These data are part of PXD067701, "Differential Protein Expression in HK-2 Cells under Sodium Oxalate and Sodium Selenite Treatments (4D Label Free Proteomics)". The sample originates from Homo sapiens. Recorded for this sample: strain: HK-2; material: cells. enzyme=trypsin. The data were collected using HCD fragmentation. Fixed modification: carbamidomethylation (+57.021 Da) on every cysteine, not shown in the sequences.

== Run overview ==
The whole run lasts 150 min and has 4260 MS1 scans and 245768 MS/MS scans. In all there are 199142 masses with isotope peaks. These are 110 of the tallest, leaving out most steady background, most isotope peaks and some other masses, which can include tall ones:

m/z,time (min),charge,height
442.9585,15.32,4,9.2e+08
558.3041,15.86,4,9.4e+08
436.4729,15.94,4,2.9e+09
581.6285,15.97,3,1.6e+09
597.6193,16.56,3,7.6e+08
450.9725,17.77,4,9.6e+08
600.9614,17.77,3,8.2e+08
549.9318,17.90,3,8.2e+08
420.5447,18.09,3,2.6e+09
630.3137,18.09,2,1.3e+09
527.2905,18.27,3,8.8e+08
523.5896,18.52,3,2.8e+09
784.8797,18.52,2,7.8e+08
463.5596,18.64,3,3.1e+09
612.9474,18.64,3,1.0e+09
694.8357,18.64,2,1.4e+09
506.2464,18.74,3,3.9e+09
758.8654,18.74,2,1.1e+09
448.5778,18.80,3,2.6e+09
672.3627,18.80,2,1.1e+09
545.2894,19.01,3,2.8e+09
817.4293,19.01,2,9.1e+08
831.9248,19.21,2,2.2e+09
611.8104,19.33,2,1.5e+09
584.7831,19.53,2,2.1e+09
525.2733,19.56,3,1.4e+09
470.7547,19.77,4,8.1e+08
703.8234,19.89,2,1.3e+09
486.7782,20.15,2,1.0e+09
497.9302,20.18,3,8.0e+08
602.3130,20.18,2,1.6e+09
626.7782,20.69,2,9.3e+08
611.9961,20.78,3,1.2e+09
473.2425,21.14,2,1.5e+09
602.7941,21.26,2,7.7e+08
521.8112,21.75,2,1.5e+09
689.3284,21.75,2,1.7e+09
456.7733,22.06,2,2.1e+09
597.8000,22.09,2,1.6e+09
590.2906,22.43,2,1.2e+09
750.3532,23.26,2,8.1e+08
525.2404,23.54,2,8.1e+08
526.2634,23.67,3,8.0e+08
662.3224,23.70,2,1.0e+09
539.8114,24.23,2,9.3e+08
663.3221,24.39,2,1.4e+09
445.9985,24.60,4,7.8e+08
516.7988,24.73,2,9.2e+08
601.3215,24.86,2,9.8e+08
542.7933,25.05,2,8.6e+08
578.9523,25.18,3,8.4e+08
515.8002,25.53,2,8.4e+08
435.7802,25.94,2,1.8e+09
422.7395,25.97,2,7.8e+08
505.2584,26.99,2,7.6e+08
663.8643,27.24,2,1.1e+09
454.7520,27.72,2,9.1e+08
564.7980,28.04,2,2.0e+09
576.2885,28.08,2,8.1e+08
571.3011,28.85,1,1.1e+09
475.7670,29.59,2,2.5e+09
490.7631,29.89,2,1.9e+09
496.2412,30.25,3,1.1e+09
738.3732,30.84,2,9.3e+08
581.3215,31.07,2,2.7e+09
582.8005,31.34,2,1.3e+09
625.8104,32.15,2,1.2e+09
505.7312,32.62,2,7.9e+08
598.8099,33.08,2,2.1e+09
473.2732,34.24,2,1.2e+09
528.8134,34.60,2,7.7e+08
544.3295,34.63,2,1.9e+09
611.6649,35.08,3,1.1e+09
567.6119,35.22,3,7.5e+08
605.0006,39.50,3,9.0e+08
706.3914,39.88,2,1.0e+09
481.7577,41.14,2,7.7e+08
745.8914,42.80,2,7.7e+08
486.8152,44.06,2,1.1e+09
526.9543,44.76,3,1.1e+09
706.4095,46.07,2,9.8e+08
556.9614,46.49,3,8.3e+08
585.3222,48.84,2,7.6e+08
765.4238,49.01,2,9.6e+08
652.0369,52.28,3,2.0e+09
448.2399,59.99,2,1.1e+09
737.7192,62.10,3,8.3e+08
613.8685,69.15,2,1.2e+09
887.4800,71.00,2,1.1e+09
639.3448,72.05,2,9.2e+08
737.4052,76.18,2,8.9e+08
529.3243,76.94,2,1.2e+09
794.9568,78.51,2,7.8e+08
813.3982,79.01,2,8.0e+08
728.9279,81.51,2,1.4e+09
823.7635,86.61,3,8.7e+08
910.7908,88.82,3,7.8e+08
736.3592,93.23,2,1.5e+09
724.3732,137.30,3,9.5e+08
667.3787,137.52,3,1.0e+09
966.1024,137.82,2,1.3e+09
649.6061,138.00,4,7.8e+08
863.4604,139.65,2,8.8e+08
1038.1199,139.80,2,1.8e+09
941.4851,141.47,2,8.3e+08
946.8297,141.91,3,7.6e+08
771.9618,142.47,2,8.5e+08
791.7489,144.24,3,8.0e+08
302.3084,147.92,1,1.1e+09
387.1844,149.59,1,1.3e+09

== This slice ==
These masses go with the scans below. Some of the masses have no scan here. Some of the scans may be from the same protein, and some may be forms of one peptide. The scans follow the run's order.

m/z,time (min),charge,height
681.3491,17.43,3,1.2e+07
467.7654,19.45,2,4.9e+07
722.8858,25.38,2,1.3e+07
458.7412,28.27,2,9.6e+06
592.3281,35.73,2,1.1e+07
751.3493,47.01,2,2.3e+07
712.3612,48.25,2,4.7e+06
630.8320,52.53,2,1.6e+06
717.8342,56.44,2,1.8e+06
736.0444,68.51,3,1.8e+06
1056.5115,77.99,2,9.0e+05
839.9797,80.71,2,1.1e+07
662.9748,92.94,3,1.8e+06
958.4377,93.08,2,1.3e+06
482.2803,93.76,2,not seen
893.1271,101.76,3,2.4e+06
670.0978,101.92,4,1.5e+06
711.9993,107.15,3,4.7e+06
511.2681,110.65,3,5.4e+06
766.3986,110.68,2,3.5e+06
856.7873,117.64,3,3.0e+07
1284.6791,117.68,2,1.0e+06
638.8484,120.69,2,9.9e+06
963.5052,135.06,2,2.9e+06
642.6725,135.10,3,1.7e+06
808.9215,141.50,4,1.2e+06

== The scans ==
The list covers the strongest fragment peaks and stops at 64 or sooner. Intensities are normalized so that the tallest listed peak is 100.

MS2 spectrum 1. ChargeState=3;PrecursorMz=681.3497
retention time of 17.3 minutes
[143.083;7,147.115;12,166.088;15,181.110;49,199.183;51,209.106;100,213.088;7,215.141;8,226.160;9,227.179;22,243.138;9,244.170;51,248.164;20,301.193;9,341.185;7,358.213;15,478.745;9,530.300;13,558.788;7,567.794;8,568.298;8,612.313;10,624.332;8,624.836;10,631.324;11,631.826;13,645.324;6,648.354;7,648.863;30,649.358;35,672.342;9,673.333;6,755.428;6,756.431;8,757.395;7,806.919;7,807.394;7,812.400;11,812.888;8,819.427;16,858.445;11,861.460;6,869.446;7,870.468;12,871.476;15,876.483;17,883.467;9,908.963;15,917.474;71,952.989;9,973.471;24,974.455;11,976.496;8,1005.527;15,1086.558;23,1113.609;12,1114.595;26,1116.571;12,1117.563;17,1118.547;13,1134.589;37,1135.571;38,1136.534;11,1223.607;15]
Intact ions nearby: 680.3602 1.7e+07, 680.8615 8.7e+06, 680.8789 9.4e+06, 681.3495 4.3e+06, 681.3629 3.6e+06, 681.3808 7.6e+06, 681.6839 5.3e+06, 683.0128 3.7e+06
Ions assigned: 209.11 b2; 917.47 y17²⁺; 244.17 y2; 181.11 a2; 973.47 y9; 1086.56 y10; 819.43 b8; 1223.61 y11; 908.96 y17-NH3²⁺; 530.30 y5; 147.12 y1; 858.45 y8; 812.40 y15²⁺; 612.31 y11²⁺; 226.16 y2-H2O; 478.75 b9²⁺; 301.19 y3; 952.99 y18²⁺; 645.32 y6
Best candidate: HAPINSAQHLDNVDQTGPK
Assignment confidence: very high, 99%
Protein: Ribosomal RNA-processing protein 8 (RRP8, O43159)

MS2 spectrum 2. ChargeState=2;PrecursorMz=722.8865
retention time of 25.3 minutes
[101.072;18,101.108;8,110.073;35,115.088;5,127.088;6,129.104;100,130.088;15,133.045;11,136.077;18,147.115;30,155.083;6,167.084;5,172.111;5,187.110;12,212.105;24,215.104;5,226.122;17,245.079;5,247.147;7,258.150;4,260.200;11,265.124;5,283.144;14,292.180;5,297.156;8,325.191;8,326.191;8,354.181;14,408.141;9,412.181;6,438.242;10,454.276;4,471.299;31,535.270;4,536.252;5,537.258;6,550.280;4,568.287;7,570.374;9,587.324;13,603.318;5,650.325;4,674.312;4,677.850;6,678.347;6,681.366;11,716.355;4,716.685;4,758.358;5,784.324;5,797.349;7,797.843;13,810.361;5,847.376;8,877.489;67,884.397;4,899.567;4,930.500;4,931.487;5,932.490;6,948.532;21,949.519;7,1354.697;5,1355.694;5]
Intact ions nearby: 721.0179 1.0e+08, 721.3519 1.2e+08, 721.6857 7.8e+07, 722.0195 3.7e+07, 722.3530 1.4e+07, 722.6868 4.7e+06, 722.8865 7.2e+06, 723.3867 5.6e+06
Ions assigned: 129.10 y1-H2O; 877.49 y8; 147.12 y1; 948.53 y9; 101.07 immonium Q; 136.08 immonium Y; 130.09 y1-NH3; 283.14 int. GPQ; 354.18 int. GPQA; 587.32 y11²⁺; 187.11 a2; 681.37 y6; 438.24 y3; 325.19 int. APVG; 101.11 immonium K; 215.10 b2; 603.32 int. PVGSVY; 258.15 y2-NH3
Best candidate: DVGPQAPVGSVYQK
Assignment confidence: very high, 99%
Protein: Drebrin-like protein (DBNL, Q9UJU6)

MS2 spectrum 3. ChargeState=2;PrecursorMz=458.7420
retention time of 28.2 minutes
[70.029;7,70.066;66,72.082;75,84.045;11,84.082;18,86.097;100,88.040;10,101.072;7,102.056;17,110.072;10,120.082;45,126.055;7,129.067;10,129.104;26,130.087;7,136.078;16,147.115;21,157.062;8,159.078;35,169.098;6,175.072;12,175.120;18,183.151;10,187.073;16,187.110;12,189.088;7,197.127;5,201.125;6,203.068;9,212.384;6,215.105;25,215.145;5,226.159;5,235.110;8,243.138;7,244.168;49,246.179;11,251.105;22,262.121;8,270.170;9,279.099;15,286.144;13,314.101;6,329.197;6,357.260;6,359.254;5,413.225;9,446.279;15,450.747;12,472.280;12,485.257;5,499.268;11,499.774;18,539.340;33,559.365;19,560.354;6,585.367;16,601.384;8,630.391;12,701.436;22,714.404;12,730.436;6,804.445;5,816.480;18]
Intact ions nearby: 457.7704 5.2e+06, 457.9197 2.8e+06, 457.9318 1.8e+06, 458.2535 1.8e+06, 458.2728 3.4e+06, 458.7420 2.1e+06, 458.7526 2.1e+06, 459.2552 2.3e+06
Ions assigned: 86.10 immonium L/I; 72.08 immonium V; 70.07 immonium P; 129.10 y1-H2O; 147.12 y1; 84.08 immonium K-NH3; 102.06 immonium E; 585.37 y5; 175.07 a2; 714.40 y6; 84.05 immonium E-H2O; 88.04 a1; 203.07 b2; 130.09 y1-NH3; 314.10 b3-H2O
Best candidate: DSEPVLEK
Assignment confidence: very low, 25%
Protein: Huntingtin-interacting protein 1 (HIP1, O00291), if the peptide is right

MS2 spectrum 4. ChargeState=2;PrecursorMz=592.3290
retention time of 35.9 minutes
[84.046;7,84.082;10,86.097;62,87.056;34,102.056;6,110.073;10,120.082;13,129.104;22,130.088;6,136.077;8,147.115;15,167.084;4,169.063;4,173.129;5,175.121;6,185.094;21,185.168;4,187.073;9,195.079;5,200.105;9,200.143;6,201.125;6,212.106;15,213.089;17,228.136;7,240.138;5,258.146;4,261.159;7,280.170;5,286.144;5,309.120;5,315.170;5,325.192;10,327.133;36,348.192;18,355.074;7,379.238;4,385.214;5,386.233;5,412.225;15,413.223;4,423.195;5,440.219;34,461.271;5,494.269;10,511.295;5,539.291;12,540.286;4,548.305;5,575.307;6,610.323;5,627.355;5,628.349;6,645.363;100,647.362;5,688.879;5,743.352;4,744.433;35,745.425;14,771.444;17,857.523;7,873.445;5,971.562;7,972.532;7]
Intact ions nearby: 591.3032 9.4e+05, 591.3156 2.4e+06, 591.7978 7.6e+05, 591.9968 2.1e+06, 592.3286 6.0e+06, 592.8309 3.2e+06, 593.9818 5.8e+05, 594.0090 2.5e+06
Ions assigned: 645.36 y6; 86.10 immonium L/I; 327.13 b3; 744.43 y7; 440.22 b4; 87.06 immonium N; 129.10 y1-H2O; 185.09 a2; 348.19 y3; 213.09 b2; 147.12 y1; 212.11 int. PN; 412.23 a4; 539.29 b5; 325.19 int. PNL; 84.08 immonium K-NH3; 261.16 y2; 971.56 y9; 857.52 y8; 228.14 int. NL; 130.09 y1-NH3; 200.14 int. NL-CO; 201.13 int. SI; 309.12 b3-H2O; 627.36 y6-H2O; 173.13 int. SI-CO; 195.08 b2-H2O; 385.21 int. PSIS; 423.20 b4-NH3; 511.30 a5; 548.31 y5; 315.17 int. ISN
Best candidate: DPNLVPSISNK
Assignment confidence: very high, 99%
Protein: Cytochrome c oxidase subunit 5B, mitochondrial (COX5B, P10606)

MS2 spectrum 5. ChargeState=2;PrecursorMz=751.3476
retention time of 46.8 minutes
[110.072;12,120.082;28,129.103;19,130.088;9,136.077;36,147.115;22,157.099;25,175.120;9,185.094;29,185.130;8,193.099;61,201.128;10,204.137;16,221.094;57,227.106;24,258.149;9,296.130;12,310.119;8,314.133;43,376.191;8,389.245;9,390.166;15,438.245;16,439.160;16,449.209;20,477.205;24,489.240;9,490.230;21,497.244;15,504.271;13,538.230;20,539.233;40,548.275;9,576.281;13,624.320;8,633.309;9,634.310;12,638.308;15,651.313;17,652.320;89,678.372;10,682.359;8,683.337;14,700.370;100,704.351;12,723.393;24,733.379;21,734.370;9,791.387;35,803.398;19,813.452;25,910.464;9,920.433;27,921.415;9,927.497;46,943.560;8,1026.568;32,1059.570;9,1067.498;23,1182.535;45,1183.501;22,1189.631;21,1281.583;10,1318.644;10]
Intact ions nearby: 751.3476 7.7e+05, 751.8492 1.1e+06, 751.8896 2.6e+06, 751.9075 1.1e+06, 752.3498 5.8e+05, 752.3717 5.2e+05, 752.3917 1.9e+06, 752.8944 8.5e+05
Ions assigned: 193.10 a2; 221.09 b2; 1182.54 y10; 136.08 immonium Y; 791.39 y7; 120.08 immonium F; 920.43 y8; 1067.50 y9; 147.12 y1; 129.10 y1-H2O; 504.27 y4; 704.35 y6; 1281.58 y11; 633.31 y5; 389.25 y3; 130.09 y1-NH3; 258.15 y2-H2O
Best candidate: GYVDFESAEDLEK
Assignment confidence: very high, 99%
Protein: Nucleolin (NCL, P19338)

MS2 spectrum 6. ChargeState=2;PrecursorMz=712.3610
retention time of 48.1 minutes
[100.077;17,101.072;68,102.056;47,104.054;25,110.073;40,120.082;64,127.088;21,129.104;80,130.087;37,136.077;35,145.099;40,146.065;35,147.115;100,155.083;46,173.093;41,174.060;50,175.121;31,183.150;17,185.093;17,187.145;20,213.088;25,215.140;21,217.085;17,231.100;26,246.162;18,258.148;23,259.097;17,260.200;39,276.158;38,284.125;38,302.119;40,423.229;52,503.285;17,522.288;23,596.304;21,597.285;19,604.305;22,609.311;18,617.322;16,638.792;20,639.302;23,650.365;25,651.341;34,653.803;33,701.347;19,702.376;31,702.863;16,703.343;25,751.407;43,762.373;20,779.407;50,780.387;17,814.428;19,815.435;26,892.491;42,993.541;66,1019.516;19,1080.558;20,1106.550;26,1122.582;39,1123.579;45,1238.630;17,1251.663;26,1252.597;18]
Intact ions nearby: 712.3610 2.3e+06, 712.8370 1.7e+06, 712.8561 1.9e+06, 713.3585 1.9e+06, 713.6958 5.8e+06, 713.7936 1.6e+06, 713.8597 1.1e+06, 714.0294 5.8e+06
Ions assigned: 147.12 y1; 129.10 y1-H2O; 101.07 immonium Q; 993.54 y8; 120.08 immonium F; 423.23 y3; 779.41 y6; 102.06 immonium E; 155.08 b2-H2O; 1123.58 y9+i; 892.49 y7; 173.09 b2; 145.10 a2; 1122.58 y9; 276.16 y2; 284.13 b3-H2O; 130.09 y1-NH3; 651.34 y5; 703.34 precursor-H2O²⁺; 258.15 y2-H2O; 522.29 y4; 762.37 y6-NH3; 617.32 y10-H2O²⁺
Best candidate: ATEETLQEVFEK
Assignment confidence: very high, 99%
Protein: Nucleolin (NCL, P19338)

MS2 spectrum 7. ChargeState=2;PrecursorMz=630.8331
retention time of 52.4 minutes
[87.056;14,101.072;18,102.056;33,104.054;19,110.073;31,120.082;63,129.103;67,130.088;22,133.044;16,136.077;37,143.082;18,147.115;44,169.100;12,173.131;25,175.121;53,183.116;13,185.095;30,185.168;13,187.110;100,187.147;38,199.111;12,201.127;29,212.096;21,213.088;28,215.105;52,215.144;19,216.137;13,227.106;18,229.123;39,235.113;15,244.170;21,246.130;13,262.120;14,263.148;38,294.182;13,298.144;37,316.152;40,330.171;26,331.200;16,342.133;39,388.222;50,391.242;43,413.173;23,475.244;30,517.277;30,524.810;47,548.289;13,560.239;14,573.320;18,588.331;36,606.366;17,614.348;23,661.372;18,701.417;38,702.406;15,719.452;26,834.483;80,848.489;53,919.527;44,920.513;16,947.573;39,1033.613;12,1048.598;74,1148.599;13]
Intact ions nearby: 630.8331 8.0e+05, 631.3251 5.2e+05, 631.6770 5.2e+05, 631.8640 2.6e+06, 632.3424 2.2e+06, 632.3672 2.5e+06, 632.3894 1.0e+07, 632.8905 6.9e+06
Ions assigned: 120.08 immonium F; 848.49 y6; 175.12 y1; 919.53 y7; 342.13 b3; 701.42 y5; 298.14 int. PEA; 136.08 immonium Y; 588.33 y4; 102.06 immonium E; 110.07 immonium H; 475.24 y3; 185.10 a2; 213.09 b2; 413.17 b4; 573.32 y9²⁺; 560.24 b5
Best candidate: DPEAFLLYHR
Assignment confidence: very high, 99%
Protein: Ribosomal RNA-processing protein 8 (RRP8, O43159)

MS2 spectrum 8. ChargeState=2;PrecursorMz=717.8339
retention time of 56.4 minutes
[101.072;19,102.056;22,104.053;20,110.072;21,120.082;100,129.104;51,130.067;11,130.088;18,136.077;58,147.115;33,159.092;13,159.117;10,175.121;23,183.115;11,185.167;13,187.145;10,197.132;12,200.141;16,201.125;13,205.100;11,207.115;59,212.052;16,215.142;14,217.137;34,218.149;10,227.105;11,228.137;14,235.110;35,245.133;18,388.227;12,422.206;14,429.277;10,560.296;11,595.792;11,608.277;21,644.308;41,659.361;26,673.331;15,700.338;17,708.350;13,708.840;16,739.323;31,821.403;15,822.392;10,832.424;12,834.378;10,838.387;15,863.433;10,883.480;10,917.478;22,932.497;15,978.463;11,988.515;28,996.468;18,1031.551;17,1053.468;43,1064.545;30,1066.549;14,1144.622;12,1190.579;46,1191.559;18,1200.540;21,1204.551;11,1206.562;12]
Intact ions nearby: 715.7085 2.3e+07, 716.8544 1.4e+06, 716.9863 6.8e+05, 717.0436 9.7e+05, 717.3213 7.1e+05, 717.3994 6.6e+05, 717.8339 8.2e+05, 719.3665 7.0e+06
Ions assigned: 120.08 immonium F; 207.12 a2; 129.10 y1-H2O; 1053.47 y11; 235.11 b2; 147.12 y1; 739.32 y7; 102.06 immonium E; 1200.54 y12; 608.28 y6; 104.05 immonium M; 996.47 y10; 130.09 y1-NH3; 838.39 y8; 422.21 y4; 978.46 y10-H2O
Best candidate: SFFGGTVMGESGMK
Assignment confidence: very high, 99%
Protein: Integrin alpha-3 (ITGA3, P26006)

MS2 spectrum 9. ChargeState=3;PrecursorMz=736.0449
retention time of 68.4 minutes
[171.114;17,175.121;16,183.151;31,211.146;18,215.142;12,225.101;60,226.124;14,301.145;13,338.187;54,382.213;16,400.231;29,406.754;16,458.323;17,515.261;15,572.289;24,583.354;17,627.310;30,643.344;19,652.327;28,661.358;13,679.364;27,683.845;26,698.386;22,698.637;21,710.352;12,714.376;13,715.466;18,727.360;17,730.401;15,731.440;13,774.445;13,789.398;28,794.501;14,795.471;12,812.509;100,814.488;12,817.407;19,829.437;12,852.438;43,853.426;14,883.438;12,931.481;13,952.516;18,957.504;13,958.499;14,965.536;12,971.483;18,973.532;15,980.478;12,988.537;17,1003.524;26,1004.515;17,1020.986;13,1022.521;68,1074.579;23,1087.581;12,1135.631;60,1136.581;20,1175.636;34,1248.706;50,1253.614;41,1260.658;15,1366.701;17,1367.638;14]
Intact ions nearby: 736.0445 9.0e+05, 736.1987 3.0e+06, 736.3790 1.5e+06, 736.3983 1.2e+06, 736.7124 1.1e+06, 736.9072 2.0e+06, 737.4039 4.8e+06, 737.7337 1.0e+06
Ions assigned: 852.44 y8; 1253.61 y12; 183.15 a2; 627.31 b5; 400.23 y4; 652.33 y6; 683.85 y13²⁺; 211.15 b2; 1366.70 y13; 175.12 y1; 515.26 y5; 883.44 y16²⁺; 980.48 y9
Best candidate: LPTEWNVLGTDQSLHDAGPR
Assignment confidence: very high, 99%
Protein: A-kinase anchor protein 13 (AKAP13, Q12802)

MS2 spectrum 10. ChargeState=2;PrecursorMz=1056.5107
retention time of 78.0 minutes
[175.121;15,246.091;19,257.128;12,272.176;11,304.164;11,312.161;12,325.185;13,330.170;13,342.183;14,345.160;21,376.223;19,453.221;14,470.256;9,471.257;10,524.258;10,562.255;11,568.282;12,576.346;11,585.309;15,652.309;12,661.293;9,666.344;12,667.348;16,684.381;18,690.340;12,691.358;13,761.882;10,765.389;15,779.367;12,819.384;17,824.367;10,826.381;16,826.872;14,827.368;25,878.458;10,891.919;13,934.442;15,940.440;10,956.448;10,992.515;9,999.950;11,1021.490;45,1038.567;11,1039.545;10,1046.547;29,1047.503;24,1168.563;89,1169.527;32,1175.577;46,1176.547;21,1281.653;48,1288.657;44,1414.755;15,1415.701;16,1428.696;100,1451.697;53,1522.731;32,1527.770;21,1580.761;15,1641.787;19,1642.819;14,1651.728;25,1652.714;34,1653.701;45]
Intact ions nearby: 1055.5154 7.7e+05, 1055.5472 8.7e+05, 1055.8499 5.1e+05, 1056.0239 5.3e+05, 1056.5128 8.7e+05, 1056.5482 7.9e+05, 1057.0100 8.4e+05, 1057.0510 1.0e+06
Ions assigned: 1451.70 y11; 1175.58 y9; 1288.66 y10; 1522.73 y12; 1047.50 precursor-H2O²⁺; 819.38 y6; 826.38 y13²⁺; 175.12 y1; 891.92 y14²⁺; 330.17 b3; 690.34 y5; 312.16 b3-H2O; 562.26 y4; 304.16 y2; 999.95 y16²⁺; 761.88 y12²⁺; 824.37 b7; 956.45 y15²⁺; 661.29 b6
Best candidate: LSEMEAYLENIEKEEER
Assignment confidence: very high, 99%
Protein: U3 small nucleolar ribonucleoprotein protein MPP10 (MPHOSPH10, O00566)

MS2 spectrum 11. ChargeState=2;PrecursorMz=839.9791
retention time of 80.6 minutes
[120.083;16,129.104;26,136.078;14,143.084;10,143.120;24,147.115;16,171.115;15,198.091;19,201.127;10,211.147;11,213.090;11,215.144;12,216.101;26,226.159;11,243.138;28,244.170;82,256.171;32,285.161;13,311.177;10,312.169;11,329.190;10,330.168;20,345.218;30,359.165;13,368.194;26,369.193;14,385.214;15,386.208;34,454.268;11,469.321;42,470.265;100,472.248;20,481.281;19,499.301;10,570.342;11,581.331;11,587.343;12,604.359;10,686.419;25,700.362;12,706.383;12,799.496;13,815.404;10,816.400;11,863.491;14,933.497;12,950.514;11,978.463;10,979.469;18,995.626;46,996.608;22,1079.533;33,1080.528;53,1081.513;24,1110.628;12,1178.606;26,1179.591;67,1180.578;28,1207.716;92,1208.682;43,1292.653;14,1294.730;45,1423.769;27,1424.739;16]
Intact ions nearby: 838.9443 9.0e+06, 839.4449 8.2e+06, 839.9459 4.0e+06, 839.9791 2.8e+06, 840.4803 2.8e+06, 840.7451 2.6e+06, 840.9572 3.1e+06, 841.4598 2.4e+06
Ions assigned: 1079.53 b10; 345.22 y3; 243.14 b2; 1178.61 b11; 330.17 b3; 120.08 immonium F; 799.50 y7; 706.38 b6; 215.14 a2
Best candidate: ELSFTKSSQAVRAVR
Assignment confidence: high, 90%
Protein: E3 ubiquitin-protein ligase TRIM47 (TRIM47, Q96LD4)
Likely interfering peptide: GINTLVTYDMVPEPK, 2+, precursor 838.94. Ions: 147.12 y1; 171.12 b2; 386.21 b4; 470.27 y4; 815.40 y7; 978.46 y8

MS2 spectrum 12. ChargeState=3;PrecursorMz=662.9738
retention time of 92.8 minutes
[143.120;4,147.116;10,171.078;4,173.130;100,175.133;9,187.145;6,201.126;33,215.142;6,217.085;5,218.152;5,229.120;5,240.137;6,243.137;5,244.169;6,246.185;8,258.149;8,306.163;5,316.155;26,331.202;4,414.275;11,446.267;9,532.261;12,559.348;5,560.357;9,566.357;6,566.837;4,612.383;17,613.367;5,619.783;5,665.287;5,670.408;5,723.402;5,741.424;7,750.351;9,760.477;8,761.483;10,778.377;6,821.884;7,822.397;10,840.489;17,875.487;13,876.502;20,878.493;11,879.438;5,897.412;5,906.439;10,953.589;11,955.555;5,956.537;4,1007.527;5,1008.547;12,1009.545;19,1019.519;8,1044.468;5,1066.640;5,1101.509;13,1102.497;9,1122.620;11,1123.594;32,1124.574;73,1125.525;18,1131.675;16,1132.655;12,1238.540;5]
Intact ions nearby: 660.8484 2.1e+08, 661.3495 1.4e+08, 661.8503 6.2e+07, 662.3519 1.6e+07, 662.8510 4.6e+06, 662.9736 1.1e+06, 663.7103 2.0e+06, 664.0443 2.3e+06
Ions assigned: 1101.51 y9; 532.26 y4; 821.88 y14²⁺; 778.38 y13²⁺; 619.78 y10²⁺; 897.41 y7; 306.16 y2; 1238.54 y10; 1044.47 y8
Best candidate: AGSESAVFHGFFSMPEMR
Assignment confidence: high, 85%
Protein: Integrin alpha-3 (ITGA3, P26006)

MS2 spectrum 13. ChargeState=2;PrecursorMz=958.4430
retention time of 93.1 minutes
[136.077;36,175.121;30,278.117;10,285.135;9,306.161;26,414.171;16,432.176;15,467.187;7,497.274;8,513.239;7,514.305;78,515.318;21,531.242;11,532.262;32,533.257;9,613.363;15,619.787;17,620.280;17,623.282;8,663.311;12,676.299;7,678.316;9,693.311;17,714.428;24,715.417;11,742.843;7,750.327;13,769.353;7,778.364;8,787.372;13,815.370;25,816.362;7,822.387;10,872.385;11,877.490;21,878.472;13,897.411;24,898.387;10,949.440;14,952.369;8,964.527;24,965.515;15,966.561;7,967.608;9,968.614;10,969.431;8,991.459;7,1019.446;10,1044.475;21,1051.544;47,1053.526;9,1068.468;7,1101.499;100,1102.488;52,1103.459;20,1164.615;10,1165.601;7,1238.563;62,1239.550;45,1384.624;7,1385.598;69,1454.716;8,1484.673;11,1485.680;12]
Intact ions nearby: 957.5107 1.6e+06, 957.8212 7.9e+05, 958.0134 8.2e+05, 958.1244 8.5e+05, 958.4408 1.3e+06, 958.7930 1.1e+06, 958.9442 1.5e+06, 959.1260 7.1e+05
Relative to scan 12, the neutral mass is about 71.03 Da lighter. Shared peaks include scan 12's y2, y4, y7, y8, y9, y10, y10²⁺ and y13²⁺.
Ions assigned: 1101.50 y9; 1385.60 y11; 1238.56 y10; 532.26 y4; 175.12 y1; 306.16 y2; 815.37 b8; 897.41 y7; 1044.48 y8; 619.79 y10²⁺; 693.31 y11²⁺; 414.17 b5-H2O; 432.18 b5; 949.44 precursor-H2O²⁺; 750.33 y6; 1485.68 y12+i; 663.31 y5; 531.24 b6; 872.39 b9; 1484.67 y12; 1019.45 b10; 285.14 int. FH; 678.32 b7; 778.36 y13²⁺; 1384.62 b13; 769.35 y13-H2O²⁺; 513.24 b6-H2O; 742.84 y12²⁺
Best candidate: GSESAVFHGFFSMPEMR
Assignment confidence: very high, 99%
Protein: Integrin alpha-3 (ITGA3, P26006)

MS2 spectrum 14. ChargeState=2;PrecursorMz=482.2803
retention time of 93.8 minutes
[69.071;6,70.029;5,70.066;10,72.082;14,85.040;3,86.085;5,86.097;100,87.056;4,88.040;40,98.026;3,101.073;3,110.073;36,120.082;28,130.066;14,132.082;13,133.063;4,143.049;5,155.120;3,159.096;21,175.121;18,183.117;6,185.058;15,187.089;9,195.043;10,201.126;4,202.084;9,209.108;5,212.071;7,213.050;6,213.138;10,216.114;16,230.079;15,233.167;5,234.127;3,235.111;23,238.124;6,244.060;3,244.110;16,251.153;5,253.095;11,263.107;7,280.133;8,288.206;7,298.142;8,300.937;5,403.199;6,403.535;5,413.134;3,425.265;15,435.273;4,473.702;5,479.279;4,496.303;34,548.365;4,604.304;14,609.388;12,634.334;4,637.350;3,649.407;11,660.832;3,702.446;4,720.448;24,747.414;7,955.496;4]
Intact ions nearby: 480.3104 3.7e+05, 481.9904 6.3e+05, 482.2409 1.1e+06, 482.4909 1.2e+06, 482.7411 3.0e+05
Ions assigned: 86.10 immonium L/I; 120.08 immonium F; 720.45 y6; 159.10 immonium W; 175.12 y1; 244.11 b2; 216.11 a2; 649.41 y5; 288.21 y2; 435.27 y3; 548.37 y4; 702.45 y6-H2O
Best candidate: GWATLFLR
Assignment confidence: high, 95%
Protein: Integrin alpha-3 (ITGA3, P26006)

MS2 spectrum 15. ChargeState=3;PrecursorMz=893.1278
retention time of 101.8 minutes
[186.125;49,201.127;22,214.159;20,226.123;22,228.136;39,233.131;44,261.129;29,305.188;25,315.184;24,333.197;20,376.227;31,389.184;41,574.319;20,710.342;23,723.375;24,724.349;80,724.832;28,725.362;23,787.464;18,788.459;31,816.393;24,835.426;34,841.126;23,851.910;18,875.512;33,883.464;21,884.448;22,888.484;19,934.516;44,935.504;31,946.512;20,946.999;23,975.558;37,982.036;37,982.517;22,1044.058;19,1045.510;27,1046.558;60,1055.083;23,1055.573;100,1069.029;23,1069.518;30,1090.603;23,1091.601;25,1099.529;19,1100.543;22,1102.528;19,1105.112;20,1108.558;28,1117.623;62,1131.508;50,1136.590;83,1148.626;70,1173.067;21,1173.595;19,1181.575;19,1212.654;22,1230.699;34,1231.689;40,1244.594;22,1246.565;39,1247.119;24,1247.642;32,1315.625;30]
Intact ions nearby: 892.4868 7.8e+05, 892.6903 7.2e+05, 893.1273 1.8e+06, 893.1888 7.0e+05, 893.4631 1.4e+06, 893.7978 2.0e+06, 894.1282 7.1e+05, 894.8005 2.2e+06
Ions assigned: 1117.62 y12; 186.13 b2; 975.56 y10; 1230.70 y13; 376.23 y4; 1108.56 y21²⁺; 1045.51 b19²⁺; 305.19 y3; 315.18 b3-H2O; 816.39 b14²⁺; 1173.07 y22²⁺; 333.20 b3; 1099.53 y21-H2O²⁺; 1044.06 y20²⁺; 787.46 y8; 851.91 b15²⁺
Best candidate: GKFEELMVCSHEIAASTAQLVAASK
Assignment confidence: high, 90%
Protein: Huntingtin-interacting protein 1 (HIP1, O00291)

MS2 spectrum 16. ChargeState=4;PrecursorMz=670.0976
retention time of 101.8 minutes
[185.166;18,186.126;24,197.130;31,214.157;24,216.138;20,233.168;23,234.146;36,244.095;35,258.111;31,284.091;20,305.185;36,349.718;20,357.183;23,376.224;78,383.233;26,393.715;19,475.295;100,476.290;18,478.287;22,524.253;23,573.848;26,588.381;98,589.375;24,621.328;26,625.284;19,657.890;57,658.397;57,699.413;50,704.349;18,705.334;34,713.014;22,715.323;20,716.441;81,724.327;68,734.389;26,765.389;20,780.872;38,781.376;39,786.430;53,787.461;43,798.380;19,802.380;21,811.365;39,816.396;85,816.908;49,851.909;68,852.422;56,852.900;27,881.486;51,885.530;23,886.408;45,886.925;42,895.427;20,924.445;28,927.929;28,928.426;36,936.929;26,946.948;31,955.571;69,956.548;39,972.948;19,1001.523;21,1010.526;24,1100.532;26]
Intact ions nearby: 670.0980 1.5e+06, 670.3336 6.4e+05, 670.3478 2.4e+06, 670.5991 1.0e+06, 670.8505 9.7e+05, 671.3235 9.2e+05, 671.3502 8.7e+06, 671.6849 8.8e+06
Same neutral mass as scan 15, in a different charge state and at about the same time. The peaks in common include that scan's b2, b14²⁺, b15²⁺, y3, y4 and y8.
Ions assigned: 475.30 y5; 588.38 y6; 816.40 b14²⁺; 716.44 y7; 376.22 y4; 851.91 b15²⁺; 724.33 b12²⁺; 699.41 y7-NH3; 886.41 b16-H2O²⁺; 787.46 y8; 886.93 b16-NH3²⁺; 781.38 b13²⁺+i; 780.87 b13²⁺; 305.19 y3; 234.15 y2; 936.93 b17-H2O²⁺; 186.13 b2; 349.72 y7-H2O²⁺; 895.43 b16²⁺; 216.14 y2-H2O; 715.32 b12-H2O²⁺; 972.95 b18-NH3²⁺
Best candidate: GKFEELMVCSHEIAASTAQLVAASK
Assignment confidence: very high, 99%
Protein: Huntingtin-interacting protein 1 (HIP1, O00291)

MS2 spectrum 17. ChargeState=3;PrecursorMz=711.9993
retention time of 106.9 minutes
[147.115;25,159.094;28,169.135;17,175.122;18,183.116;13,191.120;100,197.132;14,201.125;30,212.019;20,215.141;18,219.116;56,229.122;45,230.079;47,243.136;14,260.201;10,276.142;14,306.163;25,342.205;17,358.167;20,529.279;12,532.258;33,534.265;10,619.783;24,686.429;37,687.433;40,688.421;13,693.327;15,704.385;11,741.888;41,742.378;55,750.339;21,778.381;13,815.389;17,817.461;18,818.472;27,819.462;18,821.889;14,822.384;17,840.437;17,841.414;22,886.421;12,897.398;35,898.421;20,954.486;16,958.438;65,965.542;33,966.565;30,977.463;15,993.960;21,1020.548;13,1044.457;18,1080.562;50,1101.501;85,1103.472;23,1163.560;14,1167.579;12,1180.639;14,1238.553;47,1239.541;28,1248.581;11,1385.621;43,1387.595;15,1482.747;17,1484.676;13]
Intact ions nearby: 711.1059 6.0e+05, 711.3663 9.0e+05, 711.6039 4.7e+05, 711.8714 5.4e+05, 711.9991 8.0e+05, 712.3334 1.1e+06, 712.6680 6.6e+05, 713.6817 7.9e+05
Compared with scan 12, this peptide measures about 147.08 Da heavier. The peaks in common include scan 12's y4, y7, y8, y9, y10, y10²⁺, y13²⁺ and y14²⁺.
Ions assigned: 191.12 a2; 1101.50 y9; 958.44 y17²⁺; 219.12 b2; 1238.55 y10; 1385.62 y11; 897.40 y7; 532.26 y4; 306.16 y2; 619.78 y10²⁺; 993.96 y18²⁺; 750.34 y6; 175.12 y1; 1044.46 y8; 822.38 y14²⁺+i; 693.33 y11²⁺; 821.89 y14²⁺; 276.14 b3; 778.38 y13²⁺; 1484.68 y12; 886.42 y15²⁺
Best candidate: FAGSESAVFHGFFSMPEMR
Assignment confidence: very high, 99%
Protein: Integrin alpha-3 (ITGA3, P26006)

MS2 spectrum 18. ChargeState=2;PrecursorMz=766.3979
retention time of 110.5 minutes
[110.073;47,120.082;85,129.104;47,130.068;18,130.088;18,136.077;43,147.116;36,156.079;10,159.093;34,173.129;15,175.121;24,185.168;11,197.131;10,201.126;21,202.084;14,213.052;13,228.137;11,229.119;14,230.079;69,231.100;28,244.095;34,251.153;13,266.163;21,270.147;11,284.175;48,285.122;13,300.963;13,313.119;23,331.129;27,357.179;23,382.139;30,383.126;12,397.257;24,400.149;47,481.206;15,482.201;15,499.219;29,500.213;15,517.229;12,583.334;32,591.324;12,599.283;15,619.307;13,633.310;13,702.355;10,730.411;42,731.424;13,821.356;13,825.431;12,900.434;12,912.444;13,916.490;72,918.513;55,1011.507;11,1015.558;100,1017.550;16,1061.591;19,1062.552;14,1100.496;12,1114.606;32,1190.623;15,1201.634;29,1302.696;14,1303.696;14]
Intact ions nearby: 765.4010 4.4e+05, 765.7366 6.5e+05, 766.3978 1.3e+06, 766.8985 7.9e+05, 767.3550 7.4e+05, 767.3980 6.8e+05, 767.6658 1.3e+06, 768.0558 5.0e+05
Ions assigned: 1015.56 y7; 120.08 immonium F; 916.49 y6; 230.08 b2; 284.18 y2; 129.10 y1-H2O; 110.07 immonium H; 400.15 b4-H2O; 730.41 y5; 147.12 y1; 159.09 immonium W; 1114.61 y8; 583.33 y4; 499.22 b5-H2O; 1201.63 y9; 331.13 b3; 397.26 y3; 313.12 b3-H2O; 266.16 y2-H2O; 130.09 y1-NH3; 1303.70 y10+i; 202.08 a2; 1302.70 y10; 213.05 b2-NH3; 619.31 int. VWFW; 251.15 int. LH; 517.23 b5
Best candidate: DNTSVVWFWLHK
Assignment confidence: very high, 99%
Protein: Cytochrome c oxidase subunit 5B, mitochondrial (COX5B, P10606)

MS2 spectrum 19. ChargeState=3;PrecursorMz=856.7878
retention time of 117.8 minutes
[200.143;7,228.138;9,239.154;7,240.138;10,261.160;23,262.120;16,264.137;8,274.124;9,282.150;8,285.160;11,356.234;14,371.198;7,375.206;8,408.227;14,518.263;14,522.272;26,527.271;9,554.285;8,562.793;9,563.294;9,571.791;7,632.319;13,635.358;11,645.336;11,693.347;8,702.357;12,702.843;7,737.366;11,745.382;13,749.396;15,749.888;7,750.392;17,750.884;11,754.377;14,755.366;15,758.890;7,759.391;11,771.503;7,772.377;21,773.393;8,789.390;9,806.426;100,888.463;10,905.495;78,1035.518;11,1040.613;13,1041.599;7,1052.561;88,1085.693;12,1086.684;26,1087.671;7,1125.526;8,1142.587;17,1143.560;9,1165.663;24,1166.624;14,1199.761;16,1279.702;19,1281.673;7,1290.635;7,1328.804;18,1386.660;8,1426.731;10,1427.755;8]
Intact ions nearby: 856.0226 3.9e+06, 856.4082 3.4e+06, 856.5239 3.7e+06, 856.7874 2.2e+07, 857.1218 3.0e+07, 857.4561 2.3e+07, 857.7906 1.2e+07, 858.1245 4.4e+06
Ions assigned: 806.43 y7; 1052.56 y9; 905.50 y8; 522.27 y4; 1165.66 y10; 261.16 y2; 772.38 b7; 1279.70 y11; 1142.59 b11; 750.39 b14-NH3²⁺; 262.12 int. FN; 755.37 b7-NH3; 749.40 y6; 518.26 y9-NH3²⁺; 408.23 y3; 356.23 b3; 754.38 b7-H2O; 702.36 b13²⁺; 635.36 y5; 759.39 b14²⁺+i; 645.34 b12²⁺; 1035.52 y9-NH3; 285.16 int. GNL; 240.14 b2-NH3; 1426.73 y12; 888.46 y8-NH3; 563.29 b11-H2O²⁺+i; 789.39 y7-NH3; 228.14 int. NL; 562.79 b11-H2O²⁺; 527.27 b10-H2O²⁺; 1386.66 b13-NH3; 375.21 y6²⁺; 1125.53 b11-NH3; 693.35 b13-H2O²⁺; 571.79 b11²⁺; 758.89 b14²⁺; 239.15 b2-H2O; 200.14 int. NL-CO; 371.20 int. PTTA; 749.89 b14-H2O²⁺
Best candidate: QKVEGTEPTTAFNLFVGNLNFNK
Assignment confidence: very high, 99%
Protein: Nucleolin (NCL, P19338)

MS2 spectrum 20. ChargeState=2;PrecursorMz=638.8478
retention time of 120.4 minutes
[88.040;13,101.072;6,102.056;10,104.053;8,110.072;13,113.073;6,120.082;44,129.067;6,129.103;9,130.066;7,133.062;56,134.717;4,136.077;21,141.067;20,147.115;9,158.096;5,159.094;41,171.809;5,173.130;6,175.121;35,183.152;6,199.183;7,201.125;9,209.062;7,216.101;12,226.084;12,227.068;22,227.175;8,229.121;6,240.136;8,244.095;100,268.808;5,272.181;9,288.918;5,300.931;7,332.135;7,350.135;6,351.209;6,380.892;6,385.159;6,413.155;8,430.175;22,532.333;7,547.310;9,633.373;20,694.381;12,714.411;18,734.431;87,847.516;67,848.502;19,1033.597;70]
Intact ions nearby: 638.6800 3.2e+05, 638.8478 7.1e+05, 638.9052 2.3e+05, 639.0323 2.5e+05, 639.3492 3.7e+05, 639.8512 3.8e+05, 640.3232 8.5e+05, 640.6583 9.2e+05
Ions assigned: 244.10 b2; 734.43 y6; 1033.60 y8; 847.52 y7; 159.09 immonium W; 175.12 y1; 430.18 b3; 227.07 b2-NH3; 88.04 a1; 216.10 a2; 226.08 b2-H2O; 227.18 int. LL; 104.05 immonium M; 413.16 b3-NH3; 199.18 int. LL-CO; 532.33 y4; 101.07 immonium Q; 158.10 y1-NH3
Best candidate: DQWLTTMLLR
Assignment confidence: very high, 99%
Protein: Alpha-soluble NSF attachment protein (NAPA, P54920) (or a close relative)

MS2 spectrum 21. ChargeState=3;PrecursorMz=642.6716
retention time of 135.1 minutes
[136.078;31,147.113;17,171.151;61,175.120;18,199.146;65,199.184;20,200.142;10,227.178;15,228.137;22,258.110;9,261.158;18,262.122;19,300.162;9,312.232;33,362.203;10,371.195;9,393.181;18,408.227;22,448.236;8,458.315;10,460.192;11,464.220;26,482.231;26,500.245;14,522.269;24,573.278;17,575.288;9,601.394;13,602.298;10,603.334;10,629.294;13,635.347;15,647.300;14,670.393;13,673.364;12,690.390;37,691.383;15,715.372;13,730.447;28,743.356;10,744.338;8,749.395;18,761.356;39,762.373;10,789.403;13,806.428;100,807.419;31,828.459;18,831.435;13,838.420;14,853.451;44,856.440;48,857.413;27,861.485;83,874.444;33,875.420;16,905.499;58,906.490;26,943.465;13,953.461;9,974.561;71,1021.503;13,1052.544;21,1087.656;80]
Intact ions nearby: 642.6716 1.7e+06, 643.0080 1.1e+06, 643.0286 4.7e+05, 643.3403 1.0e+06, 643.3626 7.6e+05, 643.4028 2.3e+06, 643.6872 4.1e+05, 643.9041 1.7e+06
Compared with scan 19, the neutral mass is about 642.35 Da lighter. Shared peaks include that scan's y2, y3, y4, y5, y6, y7, y8 and y9.
Ions assigned: 806.43 y7; 905.50 y8; 761.36 b7; 874.44 b8; 857.41 b8-NH3; 482.23 b5-H2O; 522.27 y4; 408.23 y3; 1052.54 y9; 261.16 y2; 749.40 y6; 147.11 y1; 635.35 y5; 647.30 b6; 1021.50 b9; 789.40 y7-NH3; 629.29 b6-H2O; 371.20 int. PTTA
Best candidate: EPTTAFNLFVGNLNFNK
Assignment confidence: very high, 99%
Protein: Nucleolin (NCL, P19338)

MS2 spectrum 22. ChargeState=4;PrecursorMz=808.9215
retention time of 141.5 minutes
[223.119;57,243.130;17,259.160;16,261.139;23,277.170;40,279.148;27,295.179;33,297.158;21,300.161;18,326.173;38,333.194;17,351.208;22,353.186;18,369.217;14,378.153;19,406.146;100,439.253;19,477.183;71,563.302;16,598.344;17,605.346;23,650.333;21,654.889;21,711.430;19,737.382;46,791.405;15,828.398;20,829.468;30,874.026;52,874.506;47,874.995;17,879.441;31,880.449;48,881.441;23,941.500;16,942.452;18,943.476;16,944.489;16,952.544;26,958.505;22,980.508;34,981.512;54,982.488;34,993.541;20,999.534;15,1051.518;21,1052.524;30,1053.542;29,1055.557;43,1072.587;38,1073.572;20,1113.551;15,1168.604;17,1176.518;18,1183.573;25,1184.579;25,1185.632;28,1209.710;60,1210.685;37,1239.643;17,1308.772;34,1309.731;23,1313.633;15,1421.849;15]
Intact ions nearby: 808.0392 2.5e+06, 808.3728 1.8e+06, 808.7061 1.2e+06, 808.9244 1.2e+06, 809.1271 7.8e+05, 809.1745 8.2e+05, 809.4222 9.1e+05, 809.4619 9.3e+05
Ions assigned: 1209.71 y11; 874.03 y16²⁺; 982.49 y26³⁺; 1308.77 y12; 952.54 y8; 605.35 y11²⁺; 654.89 y12²⁺; 711.43 y13²⁺; 1421.85 y13
Best candidate: SLSGQMDVDENFYPDLLVGSLSDHIVLLR
Assignment confidence: low, 60%
Protein: Integrin alpha-3 (ITGA3, P26006), if the peptide is right

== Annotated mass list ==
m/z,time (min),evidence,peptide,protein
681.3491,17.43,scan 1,HAPINSAQHLDNVDQTGPK,RRP8
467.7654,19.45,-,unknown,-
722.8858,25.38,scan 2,DVGPQAPVGSVYQK,DBNL
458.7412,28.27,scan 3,DSEPVLEK (only a guess),"HIP1, if the peptide is right"
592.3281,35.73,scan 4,DPNLVPSISNK,COX5B
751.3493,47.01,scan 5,GYVDFESAEDLEK,NCL
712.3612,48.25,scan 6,ATEETLQEVFEK,NCL
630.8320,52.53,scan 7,DPEAFLLYHR,RRP8
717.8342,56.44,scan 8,SFFGGTVMGESGMK,ITGA3
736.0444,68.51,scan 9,LPTEWNVLGTDQSLHDAGPR,AKAP13
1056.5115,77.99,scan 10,LSEMEAYLENIEKEEER,MPHOSPH10
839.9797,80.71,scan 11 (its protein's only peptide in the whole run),ELSFTKSSQAVRAVR,TRIM47 (rests on one peptide)
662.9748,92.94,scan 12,AGSESAVFHGFFSMPEMR,ITGA3
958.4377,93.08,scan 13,GSESAVFHGFFSMPEMR,ITGA3
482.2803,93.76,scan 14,GWATLFLR,ITGA3
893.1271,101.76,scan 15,GKFEELMVCSHEIAASTAQLVAASK,HIP1
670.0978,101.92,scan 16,GKFEELMVCSHEIAASTAQLVAASK,HIP1
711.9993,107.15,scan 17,FAGSESAVFHGFFSMPEMR,ITGA3
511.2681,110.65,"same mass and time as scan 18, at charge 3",DNTSVVWFWLHK,COX5B
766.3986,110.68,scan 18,DNTSVVWFWLHK,COX5B
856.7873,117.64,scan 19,QKVEGTEPTTAFNLFVGNLNFNK,NCL
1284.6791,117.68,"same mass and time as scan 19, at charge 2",QKVEGTEPTTAFNLFVGNLNFNK,NCL
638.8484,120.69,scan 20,DQWLTTMLLR,NAPA (or a close relative)
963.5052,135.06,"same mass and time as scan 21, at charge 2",EPTTAFNLFVGNLNFNK,NCL
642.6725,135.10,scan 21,EPTTAFNLFVGNLNFNK,NCL
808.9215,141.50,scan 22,SLSGQMDVDENFYPDLLVGSLSDHIVLLR (uncertain),"ITGA3, if the peptide is right"

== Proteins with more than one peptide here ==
- Scans 1 and 7: 2 peptides of Ribosomal RNA-processing protein 8 (RRP8, O43159). These scans cover residues 139-157 and 273-282 of its 456 residues.
- Scans 4 and 18: 2 peptides of Cytochrome c oxidase subunit 5B, mitochondrial (COX5B, P10606). These scans cover residues 76-86 and 96-107 of its 129 residues.
- Scans 5, 6, 19 and 21: 4 peptides of Nucleolin (NCL, P19338). These scans cover residues 296-318, 350-362 and 497-508 of its 710 residues.
- Scans 8, 12, 13, 14 and 17: 5 peptides of Integrin alpha-3 (ITGA3, P26006). These scans cover residues 531-549, 773-786 and 952-959 of its 1051 residues. Scan 22 may belong here too.